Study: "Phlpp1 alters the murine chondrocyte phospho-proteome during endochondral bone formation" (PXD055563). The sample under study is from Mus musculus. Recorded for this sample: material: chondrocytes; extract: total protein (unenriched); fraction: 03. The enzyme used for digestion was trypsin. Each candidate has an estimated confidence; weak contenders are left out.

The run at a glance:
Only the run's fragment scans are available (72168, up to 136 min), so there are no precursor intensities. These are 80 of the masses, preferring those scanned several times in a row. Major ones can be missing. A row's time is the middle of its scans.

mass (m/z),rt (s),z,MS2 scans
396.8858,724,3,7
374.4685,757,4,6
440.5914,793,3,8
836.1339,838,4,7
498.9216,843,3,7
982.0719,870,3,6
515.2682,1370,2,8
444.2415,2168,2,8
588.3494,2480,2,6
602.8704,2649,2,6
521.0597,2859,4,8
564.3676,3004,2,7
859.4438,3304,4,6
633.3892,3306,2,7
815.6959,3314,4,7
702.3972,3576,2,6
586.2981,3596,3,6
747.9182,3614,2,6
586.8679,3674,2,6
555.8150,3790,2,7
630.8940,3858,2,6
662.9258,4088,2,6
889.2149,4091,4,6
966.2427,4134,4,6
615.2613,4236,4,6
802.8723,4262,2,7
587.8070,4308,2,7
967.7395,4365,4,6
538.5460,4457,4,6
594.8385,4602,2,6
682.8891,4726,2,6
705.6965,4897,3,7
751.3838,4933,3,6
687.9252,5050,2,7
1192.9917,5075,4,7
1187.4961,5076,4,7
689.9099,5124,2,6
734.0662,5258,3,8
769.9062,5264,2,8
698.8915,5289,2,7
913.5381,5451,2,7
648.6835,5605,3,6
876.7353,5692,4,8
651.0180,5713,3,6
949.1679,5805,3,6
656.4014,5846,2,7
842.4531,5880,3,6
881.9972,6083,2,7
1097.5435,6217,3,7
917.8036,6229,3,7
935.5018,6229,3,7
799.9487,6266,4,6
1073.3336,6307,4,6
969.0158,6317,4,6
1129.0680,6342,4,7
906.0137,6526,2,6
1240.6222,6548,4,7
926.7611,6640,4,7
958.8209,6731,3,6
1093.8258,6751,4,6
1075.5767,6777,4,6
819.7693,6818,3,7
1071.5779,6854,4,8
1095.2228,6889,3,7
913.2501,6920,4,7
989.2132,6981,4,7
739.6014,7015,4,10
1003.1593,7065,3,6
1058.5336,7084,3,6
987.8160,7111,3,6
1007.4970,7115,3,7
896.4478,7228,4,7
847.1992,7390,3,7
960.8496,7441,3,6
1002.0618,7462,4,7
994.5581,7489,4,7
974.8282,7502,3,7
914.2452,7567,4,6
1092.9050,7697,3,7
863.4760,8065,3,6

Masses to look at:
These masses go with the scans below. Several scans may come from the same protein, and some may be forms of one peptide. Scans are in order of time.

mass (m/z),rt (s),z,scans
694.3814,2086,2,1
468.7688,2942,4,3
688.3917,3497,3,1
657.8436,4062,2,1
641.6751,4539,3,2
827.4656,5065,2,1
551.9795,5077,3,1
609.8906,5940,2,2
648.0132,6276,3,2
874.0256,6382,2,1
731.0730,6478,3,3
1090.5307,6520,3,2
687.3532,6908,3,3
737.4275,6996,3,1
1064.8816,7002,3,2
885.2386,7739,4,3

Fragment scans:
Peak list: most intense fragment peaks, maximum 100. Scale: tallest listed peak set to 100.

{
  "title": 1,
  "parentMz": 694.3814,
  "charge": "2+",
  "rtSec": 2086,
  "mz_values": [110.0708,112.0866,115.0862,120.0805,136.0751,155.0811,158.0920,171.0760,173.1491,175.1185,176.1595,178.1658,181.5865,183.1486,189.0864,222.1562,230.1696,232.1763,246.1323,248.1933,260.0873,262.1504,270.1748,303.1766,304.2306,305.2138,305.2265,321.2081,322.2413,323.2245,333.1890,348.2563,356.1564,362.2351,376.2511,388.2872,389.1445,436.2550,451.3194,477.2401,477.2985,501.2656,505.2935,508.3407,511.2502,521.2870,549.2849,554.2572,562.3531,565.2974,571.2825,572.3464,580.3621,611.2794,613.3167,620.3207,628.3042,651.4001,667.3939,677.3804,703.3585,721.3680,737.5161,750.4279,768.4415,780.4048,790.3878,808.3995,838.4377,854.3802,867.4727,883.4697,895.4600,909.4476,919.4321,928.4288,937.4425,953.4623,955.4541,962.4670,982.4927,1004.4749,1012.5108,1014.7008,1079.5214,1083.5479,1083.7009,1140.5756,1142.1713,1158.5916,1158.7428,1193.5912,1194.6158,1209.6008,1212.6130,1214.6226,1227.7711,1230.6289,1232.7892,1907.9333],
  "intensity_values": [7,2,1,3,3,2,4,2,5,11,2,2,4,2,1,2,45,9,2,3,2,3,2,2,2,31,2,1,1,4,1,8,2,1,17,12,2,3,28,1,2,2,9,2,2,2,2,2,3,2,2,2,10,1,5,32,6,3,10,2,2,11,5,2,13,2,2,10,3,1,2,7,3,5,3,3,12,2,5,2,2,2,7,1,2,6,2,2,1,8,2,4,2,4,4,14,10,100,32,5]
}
Interpreted peaks:
451.3194,y1
580.3621,y2
667.3939,y3
768.4415,y4
883.4697,y5
1012.5108,y6
376.2511,b1
505.2935,b2
620.3207,b3
721.3680,b4
808.3995,b5
937.4425,b6
562.3531,y2-H2O
750.4279,y4-H2O
703.3585,b4-H2O
790.3878,b5-H2O
919.4321,b6-H2O
348.2563,a1
477.2985,a2
780.4048,a5
909.4476,a6
305.2138,tag ion
Proposed sequence: [+304.2071]-AEDTSEK[+304.2071] (prob. 0.99)

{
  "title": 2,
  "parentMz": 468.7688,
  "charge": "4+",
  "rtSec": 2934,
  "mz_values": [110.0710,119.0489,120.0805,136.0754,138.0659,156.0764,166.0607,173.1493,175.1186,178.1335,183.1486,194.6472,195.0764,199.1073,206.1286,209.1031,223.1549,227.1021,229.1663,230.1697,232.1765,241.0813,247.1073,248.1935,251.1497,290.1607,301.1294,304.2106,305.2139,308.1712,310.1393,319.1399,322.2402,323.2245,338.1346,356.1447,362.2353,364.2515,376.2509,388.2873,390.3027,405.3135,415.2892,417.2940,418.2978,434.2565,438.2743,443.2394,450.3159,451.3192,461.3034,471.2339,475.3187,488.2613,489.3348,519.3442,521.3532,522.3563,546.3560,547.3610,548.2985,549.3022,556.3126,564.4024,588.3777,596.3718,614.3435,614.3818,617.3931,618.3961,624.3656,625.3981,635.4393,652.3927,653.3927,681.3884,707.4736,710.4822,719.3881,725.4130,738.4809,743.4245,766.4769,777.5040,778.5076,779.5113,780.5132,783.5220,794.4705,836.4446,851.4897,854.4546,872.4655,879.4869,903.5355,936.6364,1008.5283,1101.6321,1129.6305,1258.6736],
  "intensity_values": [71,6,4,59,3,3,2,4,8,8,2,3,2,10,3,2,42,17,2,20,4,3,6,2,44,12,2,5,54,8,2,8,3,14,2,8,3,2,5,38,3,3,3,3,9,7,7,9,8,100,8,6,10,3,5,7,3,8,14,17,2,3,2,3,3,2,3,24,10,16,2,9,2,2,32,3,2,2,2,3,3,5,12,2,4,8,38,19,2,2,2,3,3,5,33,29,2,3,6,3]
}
Interpreted peaks:
451.3192,y1
614.3818,y2
743.4245,y3
872.4655,y4
251.1497,b2
308.1712,b3
471.2339,b4
903.5355,b5
1129.6305,b7
1258.6736,b8
596.3718,y2-H2O
725.4130,y3-H2O
854.4546,y4-H2O
290.1607,b3-H2O
556.3126,b7-H2O++
223.1549,a2
443.2394,a4
1101.6321,a7
199.1073,internal PE-CO
227.1021,internal PE
338.1346,internal PEE-H2O
356.1447,internal PEE
653.3927,internal GYK[+304.2071]
766.4769,internal LGYK[+304.2071]
110.0710,immonium H
136.0754,immonium Y
305.2139,tag ion
Proposed sequence: HLGYK[+304.2071]PEEYK[+304.2071] (prob. 0.99)

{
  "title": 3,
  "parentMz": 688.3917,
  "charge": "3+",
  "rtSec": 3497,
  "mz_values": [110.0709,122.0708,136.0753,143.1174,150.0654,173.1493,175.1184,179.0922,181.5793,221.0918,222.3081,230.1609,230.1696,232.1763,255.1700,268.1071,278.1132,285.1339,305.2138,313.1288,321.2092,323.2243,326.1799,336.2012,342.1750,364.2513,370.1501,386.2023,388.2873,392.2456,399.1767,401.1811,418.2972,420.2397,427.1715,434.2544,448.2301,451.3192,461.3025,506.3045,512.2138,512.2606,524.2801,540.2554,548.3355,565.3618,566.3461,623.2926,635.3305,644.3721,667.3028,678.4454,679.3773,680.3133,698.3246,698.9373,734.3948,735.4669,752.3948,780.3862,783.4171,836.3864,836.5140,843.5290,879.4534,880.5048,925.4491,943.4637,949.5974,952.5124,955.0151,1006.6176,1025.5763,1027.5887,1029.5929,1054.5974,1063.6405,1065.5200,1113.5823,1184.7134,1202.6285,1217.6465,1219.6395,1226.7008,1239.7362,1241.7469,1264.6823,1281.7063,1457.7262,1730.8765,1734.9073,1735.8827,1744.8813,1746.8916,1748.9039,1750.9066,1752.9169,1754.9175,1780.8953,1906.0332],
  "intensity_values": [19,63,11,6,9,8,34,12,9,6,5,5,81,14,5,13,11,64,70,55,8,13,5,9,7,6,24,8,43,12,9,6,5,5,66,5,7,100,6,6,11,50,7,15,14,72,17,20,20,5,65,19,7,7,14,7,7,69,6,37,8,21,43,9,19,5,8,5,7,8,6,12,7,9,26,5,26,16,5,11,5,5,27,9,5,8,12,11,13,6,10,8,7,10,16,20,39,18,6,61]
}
Interpreted peaks:
451.3192,y1
566.3461,y2
1184.7134,y5
698.9373,y7++
392.2456,b1
667.3028,b3
780.3862,b4
879.4534,b5
1065.5200,b7
548.3355,y2-H2O
364.2513,a1
524.2801,a2
752.3948,a4
305.2138,tag ion
Proposed sequence: [+304.2071]-SC[+57.0215]DLVGEK[+304.2071]DK[+304.2071] (prob. 0.99)

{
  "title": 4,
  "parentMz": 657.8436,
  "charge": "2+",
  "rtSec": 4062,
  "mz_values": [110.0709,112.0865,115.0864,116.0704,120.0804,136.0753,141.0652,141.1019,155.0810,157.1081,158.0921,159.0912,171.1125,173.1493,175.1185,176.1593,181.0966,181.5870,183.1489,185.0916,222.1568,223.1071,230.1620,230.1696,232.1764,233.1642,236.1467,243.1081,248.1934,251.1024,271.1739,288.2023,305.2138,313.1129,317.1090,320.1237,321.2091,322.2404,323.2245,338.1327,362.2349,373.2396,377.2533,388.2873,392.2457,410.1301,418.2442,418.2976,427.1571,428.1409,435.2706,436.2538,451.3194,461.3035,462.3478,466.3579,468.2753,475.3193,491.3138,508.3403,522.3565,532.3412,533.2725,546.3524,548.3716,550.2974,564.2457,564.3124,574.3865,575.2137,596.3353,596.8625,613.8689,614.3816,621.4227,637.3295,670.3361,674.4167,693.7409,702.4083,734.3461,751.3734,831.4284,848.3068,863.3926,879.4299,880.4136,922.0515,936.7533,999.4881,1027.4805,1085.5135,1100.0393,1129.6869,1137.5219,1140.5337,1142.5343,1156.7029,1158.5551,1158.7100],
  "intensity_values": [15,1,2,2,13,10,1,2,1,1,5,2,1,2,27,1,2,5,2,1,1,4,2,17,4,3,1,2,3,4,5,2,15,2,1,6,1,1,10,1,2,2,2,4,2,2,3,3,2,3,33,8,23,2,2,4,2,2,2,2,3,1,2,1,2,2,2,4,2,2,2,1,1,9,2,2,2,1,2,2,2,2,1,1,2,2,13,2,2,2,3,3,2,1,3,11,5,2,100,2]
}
Interpreted peaks:
175.1185,y1
288.2023,y2
435.2706,y3
550.2974,y4
637.3295,y5
751.3734,y6
879.4299,y7
436.2538,b1
564.3124,b2
880.4136,b5
1027.4805,b6
157.1081,y1-H2O
158.0921,y1-NH3
271.1739,y2-NH3
418.2442,y3-NH3
533.2725,y4-NH3
734.3461,y6-NH3
863.3926,b5-NH3
999.4881,a6
317.1090,internal NSD
112.0865,immonium R-NH3
120.0804,immonium F
305.2138,tag ion
Proposed sequence: [+304.2071]-MQNSDFLR (prob. 0.99)

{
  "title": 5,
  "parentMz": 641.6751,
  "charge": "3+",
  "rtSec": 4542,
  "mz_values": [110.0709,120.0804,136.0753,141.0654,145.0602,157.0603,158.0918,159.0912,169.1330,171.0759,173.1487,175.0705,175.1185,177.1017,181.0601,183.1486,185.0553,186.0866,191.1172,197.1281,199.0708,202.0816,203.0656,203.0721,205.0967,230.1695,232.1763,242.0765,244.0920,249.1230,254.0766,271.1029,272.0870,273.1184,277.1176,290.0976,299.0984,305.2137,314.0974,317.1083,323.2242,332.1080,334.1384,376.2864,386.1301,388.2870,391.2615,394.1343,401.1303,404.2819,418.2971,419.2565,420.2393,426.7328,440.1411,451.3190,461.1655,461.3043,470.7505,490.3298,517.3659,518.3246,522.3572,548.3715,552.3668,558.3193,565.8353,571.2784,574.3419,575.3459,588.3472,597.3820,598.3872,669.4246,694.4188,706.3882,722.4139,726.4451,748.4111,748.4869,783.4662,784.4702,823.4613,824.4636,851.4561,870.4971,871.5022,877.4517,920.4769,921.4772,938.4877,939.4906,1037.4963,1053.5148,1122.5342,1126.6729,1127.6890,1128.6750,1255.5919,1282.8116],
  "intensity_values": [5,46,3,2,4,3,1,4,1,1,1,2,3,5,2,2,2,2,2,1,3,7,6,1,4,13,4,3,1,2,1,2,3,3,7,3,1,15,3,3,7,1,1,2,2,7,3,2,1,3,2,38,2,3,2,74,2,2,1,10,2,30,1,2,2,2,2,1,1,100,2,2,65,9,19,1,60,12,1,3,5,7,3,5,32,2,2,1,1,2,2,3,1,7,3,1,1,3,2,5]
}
Interpreted peaks:
451.3190,y1
598.3872,y2
669.4246,y3
726.4451,y4
783.4662,y5
870.4971,y6
419.2565,b1
518.3246,b2
575.3459,b3
722.4139,b4
851.4561,b5
938.4877,b6
1053.5148,b7
558.3193,b3-NH3
920.4769,b6-H2O
1122.5342,b8-H2O
391.2615,a1
490.3298,a2
694.4188,a4
823.4613,a5
145.0602,internal SG
175.0705,internal SD-CO
177.1017,internal GF-CO
185.0553,internal SD-H2O
186.0866,internal GGA
202.0816,internal SGG
203.0656,internal SD
205.0967,internal GF
249.1230,internal FE-CO
272.0870,internal SDS-H2O
273.1184,internal SGGA
277.1176,internal FE
290.0976,internal SDS
314.0974,internal ESD-H2O
317.1083,internal DSGG
332.1080,internal ESD
334.1384,internal GFE
120.0804,immonium F
305.2137,tag ion
Proposed sequence: [+304.2071]-NVGFESDSGGAFK[+304.2071] (prob. 0.99)

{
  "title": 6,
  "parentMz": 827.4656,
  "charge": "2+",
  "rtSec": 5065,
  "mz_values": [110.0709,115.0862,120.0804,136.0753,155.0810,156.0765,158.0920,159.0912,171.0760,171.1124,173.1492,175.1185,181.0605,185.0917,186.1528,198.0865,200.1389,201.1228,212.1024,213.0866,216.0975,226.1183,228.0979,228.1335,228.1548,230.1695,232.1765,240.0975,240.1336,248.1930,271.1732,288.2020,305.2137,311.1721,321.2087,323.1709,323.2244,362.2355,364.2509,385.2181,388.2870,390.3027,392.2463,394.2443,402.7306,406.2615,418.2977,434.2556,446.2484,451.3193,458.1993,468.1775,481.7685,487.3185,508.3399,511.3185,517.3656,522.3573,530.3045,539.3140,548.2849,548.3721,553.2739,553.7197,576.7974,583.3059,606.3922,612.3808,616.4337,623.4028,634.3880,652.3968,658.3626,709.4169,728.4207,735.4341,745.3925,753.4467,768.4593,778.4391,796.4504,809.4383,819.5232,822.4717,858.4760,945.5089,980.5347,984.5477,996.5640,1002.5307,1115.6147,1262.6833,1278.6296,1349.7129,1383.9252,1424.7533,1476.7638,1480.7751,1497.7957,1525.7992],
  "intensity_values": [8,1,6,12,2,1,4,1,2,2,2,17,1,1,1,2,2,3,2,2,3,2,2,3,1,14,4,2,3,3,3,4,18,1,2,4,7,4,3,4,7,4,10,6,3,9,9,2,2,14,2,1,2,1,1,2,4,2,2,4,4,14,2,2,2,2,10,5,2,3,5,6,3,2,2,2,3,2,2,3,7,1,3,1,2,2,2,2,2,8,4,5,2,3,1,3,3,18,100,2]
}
Interpreted peaks:
175.1185,y1
288.2020,y2
530.3045,y4
658.3626,y5
745.3925,y6
858.4760,y7
945.5089,y8
1002.5307,y9
1115.6147,y10
1262.6833,y11
392.2463,b1
539.3140,b2
652.3968,b3
709.4169,b4
796.4504,b5
996.5640,b7
158.0920,y1-NH3
271.1732,y2-NH3
385.2181,y3-NH3
634.3880,b3-H2O
778.4391,b5-H2O
364.2509,a1
511.3185,a2
768.4593,a5
458.1993,internal SQQN
120.0804,immonium F
305.2137,tag ion
Proposed sequence: [+304.2071]-SFLGSISQQNIR (prob. 0.99)

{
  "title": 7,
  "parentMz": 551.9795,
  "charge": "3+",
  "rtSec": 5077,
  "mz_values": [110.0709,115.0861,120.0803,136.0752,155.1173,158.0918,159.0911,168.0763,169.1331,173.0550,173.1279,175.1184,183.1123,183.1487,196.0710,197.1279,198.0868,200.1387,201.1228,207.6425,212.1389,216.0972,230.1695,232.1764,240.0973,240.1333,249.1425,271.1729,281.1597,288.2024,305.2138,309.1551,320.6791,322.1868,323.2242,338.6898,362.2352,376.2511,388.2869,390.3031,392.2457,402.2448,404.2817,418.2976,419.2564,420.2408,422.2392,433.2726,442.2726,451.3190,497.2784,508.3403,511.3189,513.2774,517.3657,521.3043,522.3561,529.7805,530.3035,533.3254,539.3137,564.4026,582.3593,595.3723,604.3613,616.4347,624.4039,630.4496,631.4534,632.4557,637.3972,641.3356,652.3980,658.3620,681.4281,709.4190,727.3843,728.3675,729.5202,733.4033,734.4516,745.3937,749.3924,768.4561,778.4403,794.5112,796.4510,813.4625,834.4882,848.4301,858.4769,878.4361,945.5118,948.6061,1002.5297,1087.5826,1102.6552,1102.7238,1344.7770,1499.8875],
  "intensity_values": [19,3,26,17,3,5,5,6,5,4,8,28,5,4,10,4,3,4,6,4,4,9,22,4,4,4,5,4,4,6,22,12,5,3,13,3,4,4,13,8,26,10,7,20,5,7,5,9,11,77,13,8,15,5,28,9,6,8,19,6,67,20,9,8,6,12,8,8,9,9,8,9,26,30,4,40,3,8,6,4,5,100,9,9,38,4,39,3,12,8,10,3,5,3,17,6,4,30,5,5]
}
The same neutral mass as scan 6, at another charge and at about the same time. Shared peaks include scan 6's y1, y2, y4, y5, y6, y7, y8 and y9.
Interpreted peaks:
175.1184,y1
288.2024,y2
402.2448,y3
530.3035,y4
658.3620,y5
745.3937,y6
858.4769,y7
945.5118,y8
1002.5297,y9
392.2457,b1
539.3137,b2
652.3980,b3
709.4190,b4
796.4510,b5
158.0918,y1-NH3
271.1729,y2-NH3
513.2774,y4-NH3
641.3356,y5-NH3
727.3843,y6-H2O
728.3675,y6-NH3
521.3043,b2-H2O
778.4403,b5-H2O
511.3189,a2
624.4039,a3
681.4281,a4
768.4561,a5
173.1279,internal SI-CO
183.1123,internal SI-H2O
198.0868,internal SQ-H2O
201.1228,internal SI
216.0972,internal SQ
120.0803,immonium F
305.2138,tag ion
Proposed sequence: [+304.2071]-SFLGSISQQNIR (prob. 0.99)

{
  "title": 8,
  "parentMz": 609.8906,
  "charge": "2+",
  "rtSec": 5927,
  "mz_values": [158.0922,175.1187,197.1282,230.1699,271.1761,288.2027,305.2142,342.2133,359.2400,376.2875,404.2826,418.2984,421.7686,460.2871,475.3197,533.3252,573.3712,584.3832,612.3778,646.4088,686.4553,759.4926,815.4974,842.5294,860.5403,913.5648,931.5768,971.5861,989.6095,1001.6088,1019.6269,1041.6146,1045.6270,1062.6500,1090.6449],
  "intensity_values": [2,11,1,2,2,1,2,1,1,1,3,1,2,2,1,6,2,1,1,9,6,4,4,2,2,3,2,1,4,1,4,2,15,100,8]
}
Interpreted peaks:
175.1187,y1
288.2027,y2
359.2400,y3
460.2871,y4
573.3712,y5
686.4553,y6
815.4974,y7
404.2826,b1
533.3252,b2
646.4088,b3
759.4926,b4
860.5403,b5
931.5768,b6
158.0922,y1-NH3
271.1761,y2-NH3
342.2133,y3-NH3
842.5294,b5-H2O
913.5648,b6-H2O
376.2875,a1
305.2142,tag ion
Proposed sequence: [+304.2071]-VEILTALR (prob. 0.99)

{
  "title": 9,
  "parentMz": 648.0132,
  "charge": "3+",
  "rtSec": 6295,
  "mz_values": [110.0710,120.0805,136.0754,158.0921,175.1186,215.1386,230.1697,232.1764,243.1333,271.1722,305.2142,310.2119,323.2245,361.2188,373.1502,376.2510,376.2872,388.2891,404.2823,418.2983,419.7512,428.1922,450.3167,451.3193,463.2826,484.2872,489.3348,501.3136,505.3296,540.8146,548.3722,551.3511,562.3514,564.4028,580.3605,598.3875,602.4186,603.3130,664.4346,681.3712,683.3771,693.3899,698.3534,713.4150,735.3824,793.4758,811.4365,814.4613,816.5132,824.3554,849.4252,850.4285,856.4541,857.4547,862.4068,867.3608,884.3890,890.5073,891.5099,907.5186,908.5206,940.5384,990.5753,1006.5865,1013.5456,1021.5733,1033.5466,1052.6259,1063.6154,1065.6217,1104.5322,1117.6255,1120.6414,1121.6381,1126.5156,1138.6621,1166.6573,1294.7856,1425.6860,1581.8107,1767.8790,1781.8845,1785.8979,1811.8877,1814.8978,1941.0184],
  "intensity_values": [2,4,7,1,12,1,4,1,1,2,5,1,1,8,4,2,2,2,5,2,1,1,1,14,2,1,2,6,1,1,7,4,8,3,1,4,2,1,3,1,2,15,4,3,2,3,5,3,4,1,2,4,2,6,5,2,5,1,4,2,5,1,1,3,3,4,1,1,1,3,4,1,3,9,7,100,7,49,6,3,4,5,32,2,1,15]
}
Interpreted peaks:
175.1186,y1
361.2188,y3
862.4068,y8
1126.5156,y10
376.2510,b1
489.3348,b2
602.4186,b3
816.5132,b5
1581.8107,b12
158.0921,y1-NH3
305.2142,tag ion
Proposed sequence: [+304.2071]-AILVDLEPGTMDSVR and a sodium ion in place of a proton (+21.982 Da), position not fixed by the fragments (prob. 0.40)

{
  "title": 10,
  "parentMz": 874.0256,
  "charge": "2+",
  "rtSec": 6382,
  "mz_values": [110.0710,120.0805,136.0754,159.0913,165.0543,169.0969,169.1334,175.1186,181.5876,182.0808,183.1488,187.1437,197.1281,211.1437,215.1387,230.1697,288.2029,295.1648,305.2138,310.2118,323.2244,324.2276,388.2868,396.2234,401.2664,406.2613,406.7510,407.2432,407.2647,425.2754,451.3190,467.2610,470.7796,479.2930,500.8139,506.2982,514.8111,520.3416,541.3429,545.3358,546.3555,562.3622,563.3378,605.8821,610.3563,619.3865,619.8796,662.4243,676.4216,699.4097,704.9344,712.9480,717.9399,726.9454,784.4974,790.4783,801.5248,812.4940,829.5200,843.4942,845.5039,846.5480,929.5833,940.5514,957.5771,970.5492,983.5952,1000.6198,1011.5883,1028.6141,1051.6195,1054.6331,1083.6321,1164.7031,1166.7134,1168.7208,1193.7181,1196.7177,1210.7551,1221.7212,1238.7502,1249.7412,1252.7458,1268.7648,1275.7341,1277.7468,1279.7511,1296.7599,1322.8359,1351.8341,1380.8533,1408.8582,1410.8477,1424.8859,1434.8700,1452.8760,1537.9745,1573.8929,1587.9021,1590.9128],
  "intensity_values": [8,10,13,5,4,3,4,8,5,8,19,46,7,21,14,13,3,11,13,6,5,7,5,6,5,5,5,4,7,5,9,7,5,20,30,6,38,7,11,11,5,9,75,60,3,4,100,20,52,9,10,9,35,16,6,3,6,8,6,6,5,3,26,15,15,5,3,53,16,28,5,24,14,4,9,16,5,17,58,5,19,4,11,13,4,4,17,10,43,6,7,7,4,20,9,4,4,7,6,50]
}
Interpreted peaks: none made
Proposed sequence: none found

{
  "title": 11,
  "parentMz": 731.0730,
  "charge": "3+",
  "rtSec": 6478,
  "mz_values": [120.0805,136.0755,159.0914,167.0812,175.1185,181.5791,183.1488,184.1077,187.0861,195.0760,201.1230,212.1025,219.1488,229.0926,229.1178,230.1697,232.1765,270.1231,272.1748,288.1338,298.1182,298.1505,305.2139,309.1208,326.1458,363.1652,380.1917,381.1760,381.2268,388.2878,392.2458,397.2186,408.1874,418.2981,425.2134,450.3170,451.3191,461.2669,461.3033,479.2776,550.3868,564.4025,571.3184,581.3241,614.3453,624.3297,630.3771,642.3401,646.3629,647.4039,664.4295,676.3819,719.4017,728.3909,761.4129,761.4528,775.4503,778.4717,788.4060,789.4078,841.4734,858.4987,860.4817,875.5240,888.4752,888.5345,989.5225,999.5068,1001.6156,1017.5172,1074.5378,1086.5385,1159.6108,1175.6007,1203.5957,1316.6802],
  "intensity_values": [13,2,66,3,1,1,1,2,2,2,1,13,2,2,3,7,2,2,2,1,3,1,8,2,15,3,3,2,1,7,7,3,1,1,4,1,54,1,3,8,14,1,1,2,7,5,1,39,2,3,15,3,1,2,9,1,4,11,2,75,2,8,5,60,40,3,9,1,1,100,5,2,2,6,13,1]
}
Interpreted peaks:
451.3191,y1
550.3868,y2
664.4295,y3
778.4717,y4
875.5240,y5
392.2458,b1
479.2776,b2
642.3401,b3
789.4078,b4
888.4752,b5
1017.5172,b6
1203.5957,b7
1316.6802,b8
647.4039,y3-NH3
761.4528,y4-NH3
381.2268,y4-NH3++
858.4987,y5-NH3
461.2669,b2-H2O
624.3297,b3-H2O
999.5068,b6-H2O
614.3453,a3
761.4129,a4
860.4817,a5
989.5225,a6
1175.6007,a7
184.1077,internal PN-CO
201.1230,internal VE-CO
212.1025,internal PN
229.0926,internal NN
229.1178,internal VE
326.1458,internal PNN
425.2134,internal PNNV
120.0805,immonium F
136.0755,immonium Y
159.0914,immonium W
305.2139,tag ion
Proposed sequence: [+304.2071]-SSYFVEWIPNNVK[+304.2071] (prob. 0.99)

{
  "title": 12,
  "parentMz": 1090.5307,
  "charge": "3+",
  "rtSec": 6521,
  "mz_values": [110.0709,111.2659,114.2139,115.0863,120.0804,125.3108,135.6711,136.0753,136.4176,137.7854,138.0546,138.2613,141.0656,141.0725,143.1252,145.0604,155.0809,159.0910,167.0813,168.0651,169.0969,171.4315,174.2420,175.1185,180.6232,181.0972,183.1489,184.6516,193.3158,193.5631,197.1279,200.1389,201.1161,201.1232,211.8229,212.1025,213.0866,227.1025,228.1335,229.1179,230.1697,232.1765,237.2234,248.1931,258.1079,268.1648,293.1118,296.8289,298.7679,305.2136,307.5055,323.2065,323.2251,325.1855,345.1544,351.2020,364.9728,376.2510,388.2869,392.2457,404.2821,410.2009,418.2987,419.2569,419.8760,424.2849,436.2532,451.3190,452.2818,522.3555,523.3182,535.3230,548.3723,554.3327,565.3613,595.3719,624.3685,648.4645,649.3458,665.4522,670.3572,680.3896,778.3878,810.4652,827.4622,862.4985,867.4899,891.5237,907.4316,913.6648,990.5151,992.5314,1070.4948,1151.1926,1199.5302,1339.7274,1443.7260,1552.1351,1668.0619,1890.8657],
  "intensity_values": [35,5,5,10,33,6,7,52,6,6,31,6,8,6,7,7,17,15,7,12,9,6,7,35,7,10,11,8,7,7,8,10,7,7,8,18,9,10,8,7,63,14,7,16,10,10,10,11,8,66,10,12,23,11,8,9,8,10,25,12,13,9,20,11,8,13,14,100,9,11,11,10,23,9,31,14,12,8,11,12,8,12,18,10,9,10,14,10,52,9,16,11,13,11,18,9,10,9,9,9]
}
Interpreted peaks:
451.3190,y1
565.3613,y2
680.3896,y3
827.4622,y4
990.5151,y5
392.2457,b1
649.3458,b3
778.3878,b4
907.4316,b5
1070.4948,b6
1199.5302,b7
258.1079,internal AEG
325.1855,internal PVQ
120.0804,immonium F
136.0753,immonium Y
159.0910,immonium W
305.2136,tag ion
Proposed sequence: [+304.2071]-SEQEEYEAEGIAWEPVQYFN[+0.9840]NK[+304.2071] (prob. 0.95)

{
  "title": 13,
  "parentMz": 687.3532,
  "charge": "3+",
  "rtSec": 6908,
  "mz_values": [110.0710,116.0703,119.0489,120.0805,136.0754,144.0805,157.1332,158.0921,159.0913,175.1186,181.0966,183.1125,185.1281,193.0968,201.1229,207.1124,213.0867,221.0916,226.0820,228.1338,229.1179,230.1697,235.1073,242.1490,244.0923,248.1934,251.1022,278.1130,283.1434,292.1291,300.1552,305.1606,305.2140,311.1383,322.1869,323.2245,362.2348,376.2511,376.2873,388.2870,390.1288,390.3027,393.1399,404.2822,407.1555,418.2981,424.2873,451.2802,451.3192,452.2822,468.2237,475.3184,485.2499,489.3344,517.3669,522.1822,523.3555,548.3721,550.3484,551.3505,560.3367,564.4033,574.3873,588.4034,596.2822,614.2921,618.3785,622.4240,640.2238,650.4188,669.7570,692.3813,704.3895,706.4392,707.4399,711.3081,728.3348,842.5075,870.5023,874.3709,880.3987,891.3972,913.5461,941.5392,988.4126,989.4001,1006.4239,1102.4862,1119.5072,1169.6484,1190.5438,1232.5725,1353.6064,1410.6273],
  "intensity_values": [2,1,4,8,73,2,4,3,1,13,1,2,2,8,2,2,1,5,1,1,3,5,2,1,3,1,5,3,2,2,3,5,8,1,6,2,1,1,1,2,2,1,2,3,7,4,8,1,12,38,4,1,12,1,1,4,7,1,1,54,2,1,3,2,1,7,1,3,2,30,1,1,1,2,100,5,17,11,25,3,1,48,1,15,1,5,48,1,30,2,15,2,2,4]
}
Interpreted peaks:
175.1186,y1
322.1869,y2
485.2499,y3
614.2921,y4
728.3348,y5
891.3972,y6
1006.4239,y7
1119.5072,y8
1190.5438,y9
1353.6064,y10
1410.6273,y11
452.2822,b1
551.3505,b2
650.4188,b3
707.4399,b4
870.5023,b5
941.5392,b6
1169.6484,b8
158.0921,y1-NH3
305.1606,y2-NH3
468.2237,y3-NH3
596.2822,y4-H2O
711.3081,y5-NH3
874.3709,y6-NH3
988.4126,y7-H2O
989.4001,y7-NH3
1102.4862,y8-NH3
424.2873,a1
523.3555,a2
622.4240,a3
842.5075,a5
913.5461,a6
157.1332,internal AL-CO
185.1281,internal AL
193.0968,internal GY-CO
201.1229,internal LD-CO
207.1124,internal YA-CO
221.0916,internal GY
226.0820,internal NE-H2O
229.1179,internal LD
235.1073,internal YA
244.0923,internal NE
278.1130,internal YN
283.1434,internal YF-CO
292.1291,internal GYA
300.1552,internal ALD
311.1383,internal YF
393.1399,internal DYN
407.1555,internal YNE
522.1822,internal DYNE
120.0805,immonium F
136.0754,immonium Y
305.2140,tag ion
Proposed sequence: [+304.2071]-FVVGYALDYNEYFR (prob. 0.99)

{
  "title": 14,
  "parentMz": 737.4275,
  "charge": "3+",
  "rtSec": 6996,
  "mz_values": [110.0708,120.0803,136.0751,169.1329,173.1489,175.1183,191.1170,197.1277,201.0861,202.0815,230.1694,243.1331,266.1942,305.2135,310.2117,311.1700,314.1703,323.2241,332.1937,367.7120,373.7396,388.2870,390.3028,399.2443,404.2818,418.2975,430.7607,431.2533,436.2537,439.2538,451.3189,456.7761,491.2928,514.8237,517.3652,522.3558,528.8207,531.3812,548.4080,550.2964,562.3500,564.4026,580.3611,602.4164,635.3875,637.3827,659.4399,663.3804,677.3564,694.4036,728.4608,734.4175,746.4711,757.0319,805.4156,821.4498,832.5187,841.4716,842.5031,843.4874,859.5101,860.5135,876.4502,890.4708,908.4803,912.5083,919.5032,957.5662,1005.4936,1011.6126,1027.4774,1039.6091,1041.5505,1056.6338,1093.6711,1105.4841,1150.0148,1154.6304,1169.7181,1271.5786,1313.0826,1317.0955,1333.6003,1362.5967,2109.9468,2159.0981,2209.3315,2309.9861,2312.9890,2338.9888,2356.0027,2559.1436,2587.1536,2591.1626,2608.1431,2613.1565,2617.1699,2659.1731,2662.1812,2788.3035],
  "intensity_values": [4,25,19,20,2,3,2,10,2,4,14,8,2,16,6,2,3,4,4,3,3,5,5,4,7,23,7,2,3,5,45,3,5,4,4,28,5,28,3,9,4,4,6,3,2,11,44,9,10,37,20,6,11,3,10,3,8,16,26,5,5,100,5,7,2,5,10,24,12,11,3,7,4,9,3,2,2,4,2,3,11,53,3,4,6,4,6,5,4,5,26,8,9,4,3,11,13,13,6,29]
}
Interpreted peaks:
451.3189,y1
522.3558,y2
637.3827,y3
694.4036,y4
841.4716,y5
912.5083,y6
1041.5505,y7
1154.6304,y8
418.2975,b1
531.3812,b2
659.4399,b3
746.4711,b4
860.5135,b5
957.5662,b6
1056.6338,b7
1169.7181,b8
728.4608,b4-H2O
842.5031,b5-H2O
843.4874,b5-NH3
1039.6091,b7-NH3
390.3028,a1
832.5187,a5
169.1329,internal PV-CO
197.1277,internal PV
201.0861,internal EA
202.0815,internal SN
243.1331,internal LE
310.2117,internal PVL
311.1700,internal NPV
314.1703,internal LEA
439.2538,internal PVLE
120.0803,immonium F
305.2135,tag ion
Proposed sequence: [+304.2071]-LLQSNPVLEAFGN[+0.9840]AK[+304.2071] (prob. 0.99)

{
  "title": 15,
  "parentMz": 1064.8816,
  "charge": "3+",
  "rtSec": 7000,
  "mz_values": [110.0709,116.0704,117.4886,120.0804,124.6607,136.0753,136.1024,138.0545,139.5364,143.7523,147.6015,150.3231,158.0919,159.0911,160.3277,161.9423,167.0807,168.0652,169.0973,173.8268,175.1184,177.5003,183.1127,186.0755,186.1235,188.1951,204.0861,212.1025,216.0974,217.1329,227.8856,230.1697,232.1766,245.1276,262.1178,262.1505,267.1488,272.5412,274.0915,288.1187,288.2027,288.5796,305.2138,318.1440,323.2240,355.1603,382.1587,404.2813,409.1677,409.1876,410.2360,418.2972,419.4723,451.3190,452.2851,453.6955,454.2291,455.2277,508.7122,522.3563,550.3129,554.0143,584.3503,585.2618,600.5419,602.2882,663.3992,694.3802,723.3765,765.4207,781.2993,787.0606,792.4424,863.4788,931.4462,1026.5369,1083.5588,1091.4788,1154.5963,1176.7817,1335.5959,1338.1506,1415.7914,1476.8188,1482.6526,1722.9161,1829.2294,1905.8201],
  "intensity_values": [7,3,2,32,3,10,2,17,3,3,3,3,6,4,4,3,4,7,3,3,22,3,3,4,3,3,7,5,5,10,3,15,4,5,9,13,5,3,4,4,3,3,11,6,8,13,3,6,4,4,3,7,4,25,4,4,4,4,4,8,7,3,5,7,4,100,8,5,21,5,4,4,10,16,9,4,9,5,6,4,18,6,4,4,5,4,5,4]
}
Interpreted peaks: none made
Proposed sequence: no reliable match

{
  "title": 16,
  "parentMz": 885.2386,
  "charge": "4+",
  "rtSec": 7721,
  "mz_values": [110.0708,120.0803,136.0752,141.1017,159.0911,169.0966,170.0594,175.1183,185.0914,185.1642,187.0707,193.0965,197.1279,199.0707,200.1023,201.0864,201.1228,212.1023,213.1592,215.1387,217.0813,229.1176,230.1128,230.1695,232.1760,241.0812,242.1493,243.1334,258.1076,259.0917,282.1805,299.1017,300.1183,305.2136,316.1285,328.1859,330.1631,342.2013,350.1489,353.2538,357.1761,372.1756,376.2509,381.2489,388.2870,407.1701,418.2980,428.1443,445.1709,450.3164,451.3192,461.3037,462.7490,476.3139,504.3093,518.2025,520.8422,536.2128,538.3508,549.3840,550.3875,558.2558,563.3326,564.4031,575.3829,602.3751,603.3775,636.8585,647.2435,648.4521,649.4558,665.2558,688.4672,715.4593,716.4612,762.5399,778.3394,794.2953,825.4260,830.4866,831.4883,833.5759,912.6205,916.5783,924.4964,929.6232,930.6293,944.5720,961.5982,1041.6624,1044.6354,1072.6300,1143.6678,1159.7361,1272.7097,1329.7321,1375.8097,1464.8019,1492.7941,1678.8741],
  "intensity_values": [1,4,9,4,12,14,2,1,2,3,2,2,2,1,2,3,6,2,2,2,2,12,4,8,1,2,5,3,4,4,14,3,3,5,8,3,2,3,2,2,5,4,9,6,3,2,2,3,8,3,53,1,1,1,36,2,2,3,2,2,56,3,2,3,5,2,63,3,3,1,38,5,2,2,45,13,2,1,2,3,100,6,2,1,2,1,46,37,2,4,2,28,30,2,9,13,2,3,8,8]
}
Interpreted peaks:
451.3192,y1
550.3875,y2
649.4558,y3
762.5399,y4
833.5759,y5
930.6293,y6
1159.7361,y8
1375.8097,y10
376.2509,b1
504.3093,b2
603.3775,b3
716.4612,b4
831.4883,b5
944.5720,b6
1072.6300,b7
1143.6678,b8
1272.7097,b9
1329.7321,b10
1492.7941,b11
1678.8741,b12
1041.6624,y7-NH3
476.3139,a2
575.3829,a3
688.4672,a4
916.5783,a6
1044.6354,a7
1464.8019,a11
141.1017,internal PA-CO
169.0966,internal PA
185.1642,internal VI-CO
187.0707,internal EG
199.0707,internal DT-H2O
200.1023,internal QA
201.0864,internal AE
201.1228,internal ID-CO
212.1023,internal TQ-H2O
213.1592,internal VI
215.1387,internal EL-CO
217.0813,internal DT
229.1176,internal ID
230.1128,internal TQ
241.0812,internal EE-H2O
242.1493,internal LQ
243.1334,internal EL
258.1076,internal AEG
259.0917,internal EE
282.1805,internal PAI
316.1285,internal WE
328.1859,internal VID
330.1631,internal LDT
342.2013,internal IDL
350.1489,internal YW
357.1761,internal DLQ
372.1756,internal EEL
381.2489,internal PAIV
407.1701,internal GYW
445.1709,internal WEE
536.2128,internal EGYW
558.2558,internal WEEL
136.0752,immonium Y
159.0911,immonium W
305.2136,tag ion
Proposed sequence: [+304.2071]-AQVIDLQAEGYWEELLDTTQPAIVVK[+304.2071] (prob. 0.99)

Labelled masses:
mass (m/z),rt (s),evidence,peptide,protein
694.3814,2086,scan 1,[+304.2071]-AEDTSEK[+304.2071],Nup50
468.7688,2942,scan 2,HLGYK[+304.2071]PEEYK[+304.2071],Myo1c
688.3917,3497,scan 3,[+304.2071]-SC[+57.0215]DLVGEK[+304.2071]DK[+304.2071],M6pr
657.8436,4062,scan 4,[+304.2071]-MQNSDFLR,Pih1d1
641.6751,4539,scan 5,[+304.2071]-NVGFESDSGGAFK[+304.2071],Nup50
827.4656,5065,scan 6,[+304.2071]-SFLGSISQQNIR,Pih1d1
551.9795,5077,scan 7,[+304.2071]-SFLGSISQQNIR,Pih1d1
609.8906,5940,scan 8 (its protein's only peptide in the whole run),[+304.2071]-VEILTALR,Lzic (rests on one peptide)
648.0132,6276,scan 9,[+304.2071]-AILVDLEPGTMDSVR with a sodium ion in place of a proton (+21.982 Da) (unlocalised) (only a guess),"Tubb5 (or a close relative), if the peptide is right"
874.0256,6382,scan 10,unassigned,-
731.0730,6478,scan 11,[+304.2071]-SSYFVEWIPNNVK[+304.2071],Tubb5 (or a close relative)
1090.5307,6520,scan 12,[+304.2071]-SEQEEYEAEGIAWEPVQYFN[+0.9840]NK[+304.2071],Myo1c
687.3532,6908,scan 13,[+304.2071]-FVVGYALDYNEYFR,Hprt1
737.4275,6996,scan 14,[+304.2071]-LLQSNPVLEAFGN[+0.9840]AK[+304.2071],Myo1c (or a close relative)
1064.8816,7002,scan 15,unassigned,-
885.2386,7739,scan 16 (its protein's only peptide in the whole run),[+304.2071]-AQVIDLQAEGYWEELLDTTQPAIVVK[+304.2071],Fbxo2 (rests on one peptide)

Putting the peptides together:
- Scans 1 and 5: 2 peptides of Nuclear pore complex protein Nup50 (Nup50, Q9JIH2). These scans cover residues 47-59 and 243-249 of its 466 residues.
- Scans 2, 12 and 14: 3 peptides of Unconventional myosin-Ic (Myo1c, Q9WTI7). These scans cover residues 174-188, 456-477 and 700-709 of its 1063 residues. 1 of the peptides could also come from a close relative.
- Scans 4, 6 and 7: 2 peptides of PIH1 domain-containing protein 1 (Pih1d1, Q9CQJ2). These scans cover residues 132-139 and 169-180 of its 290 residues.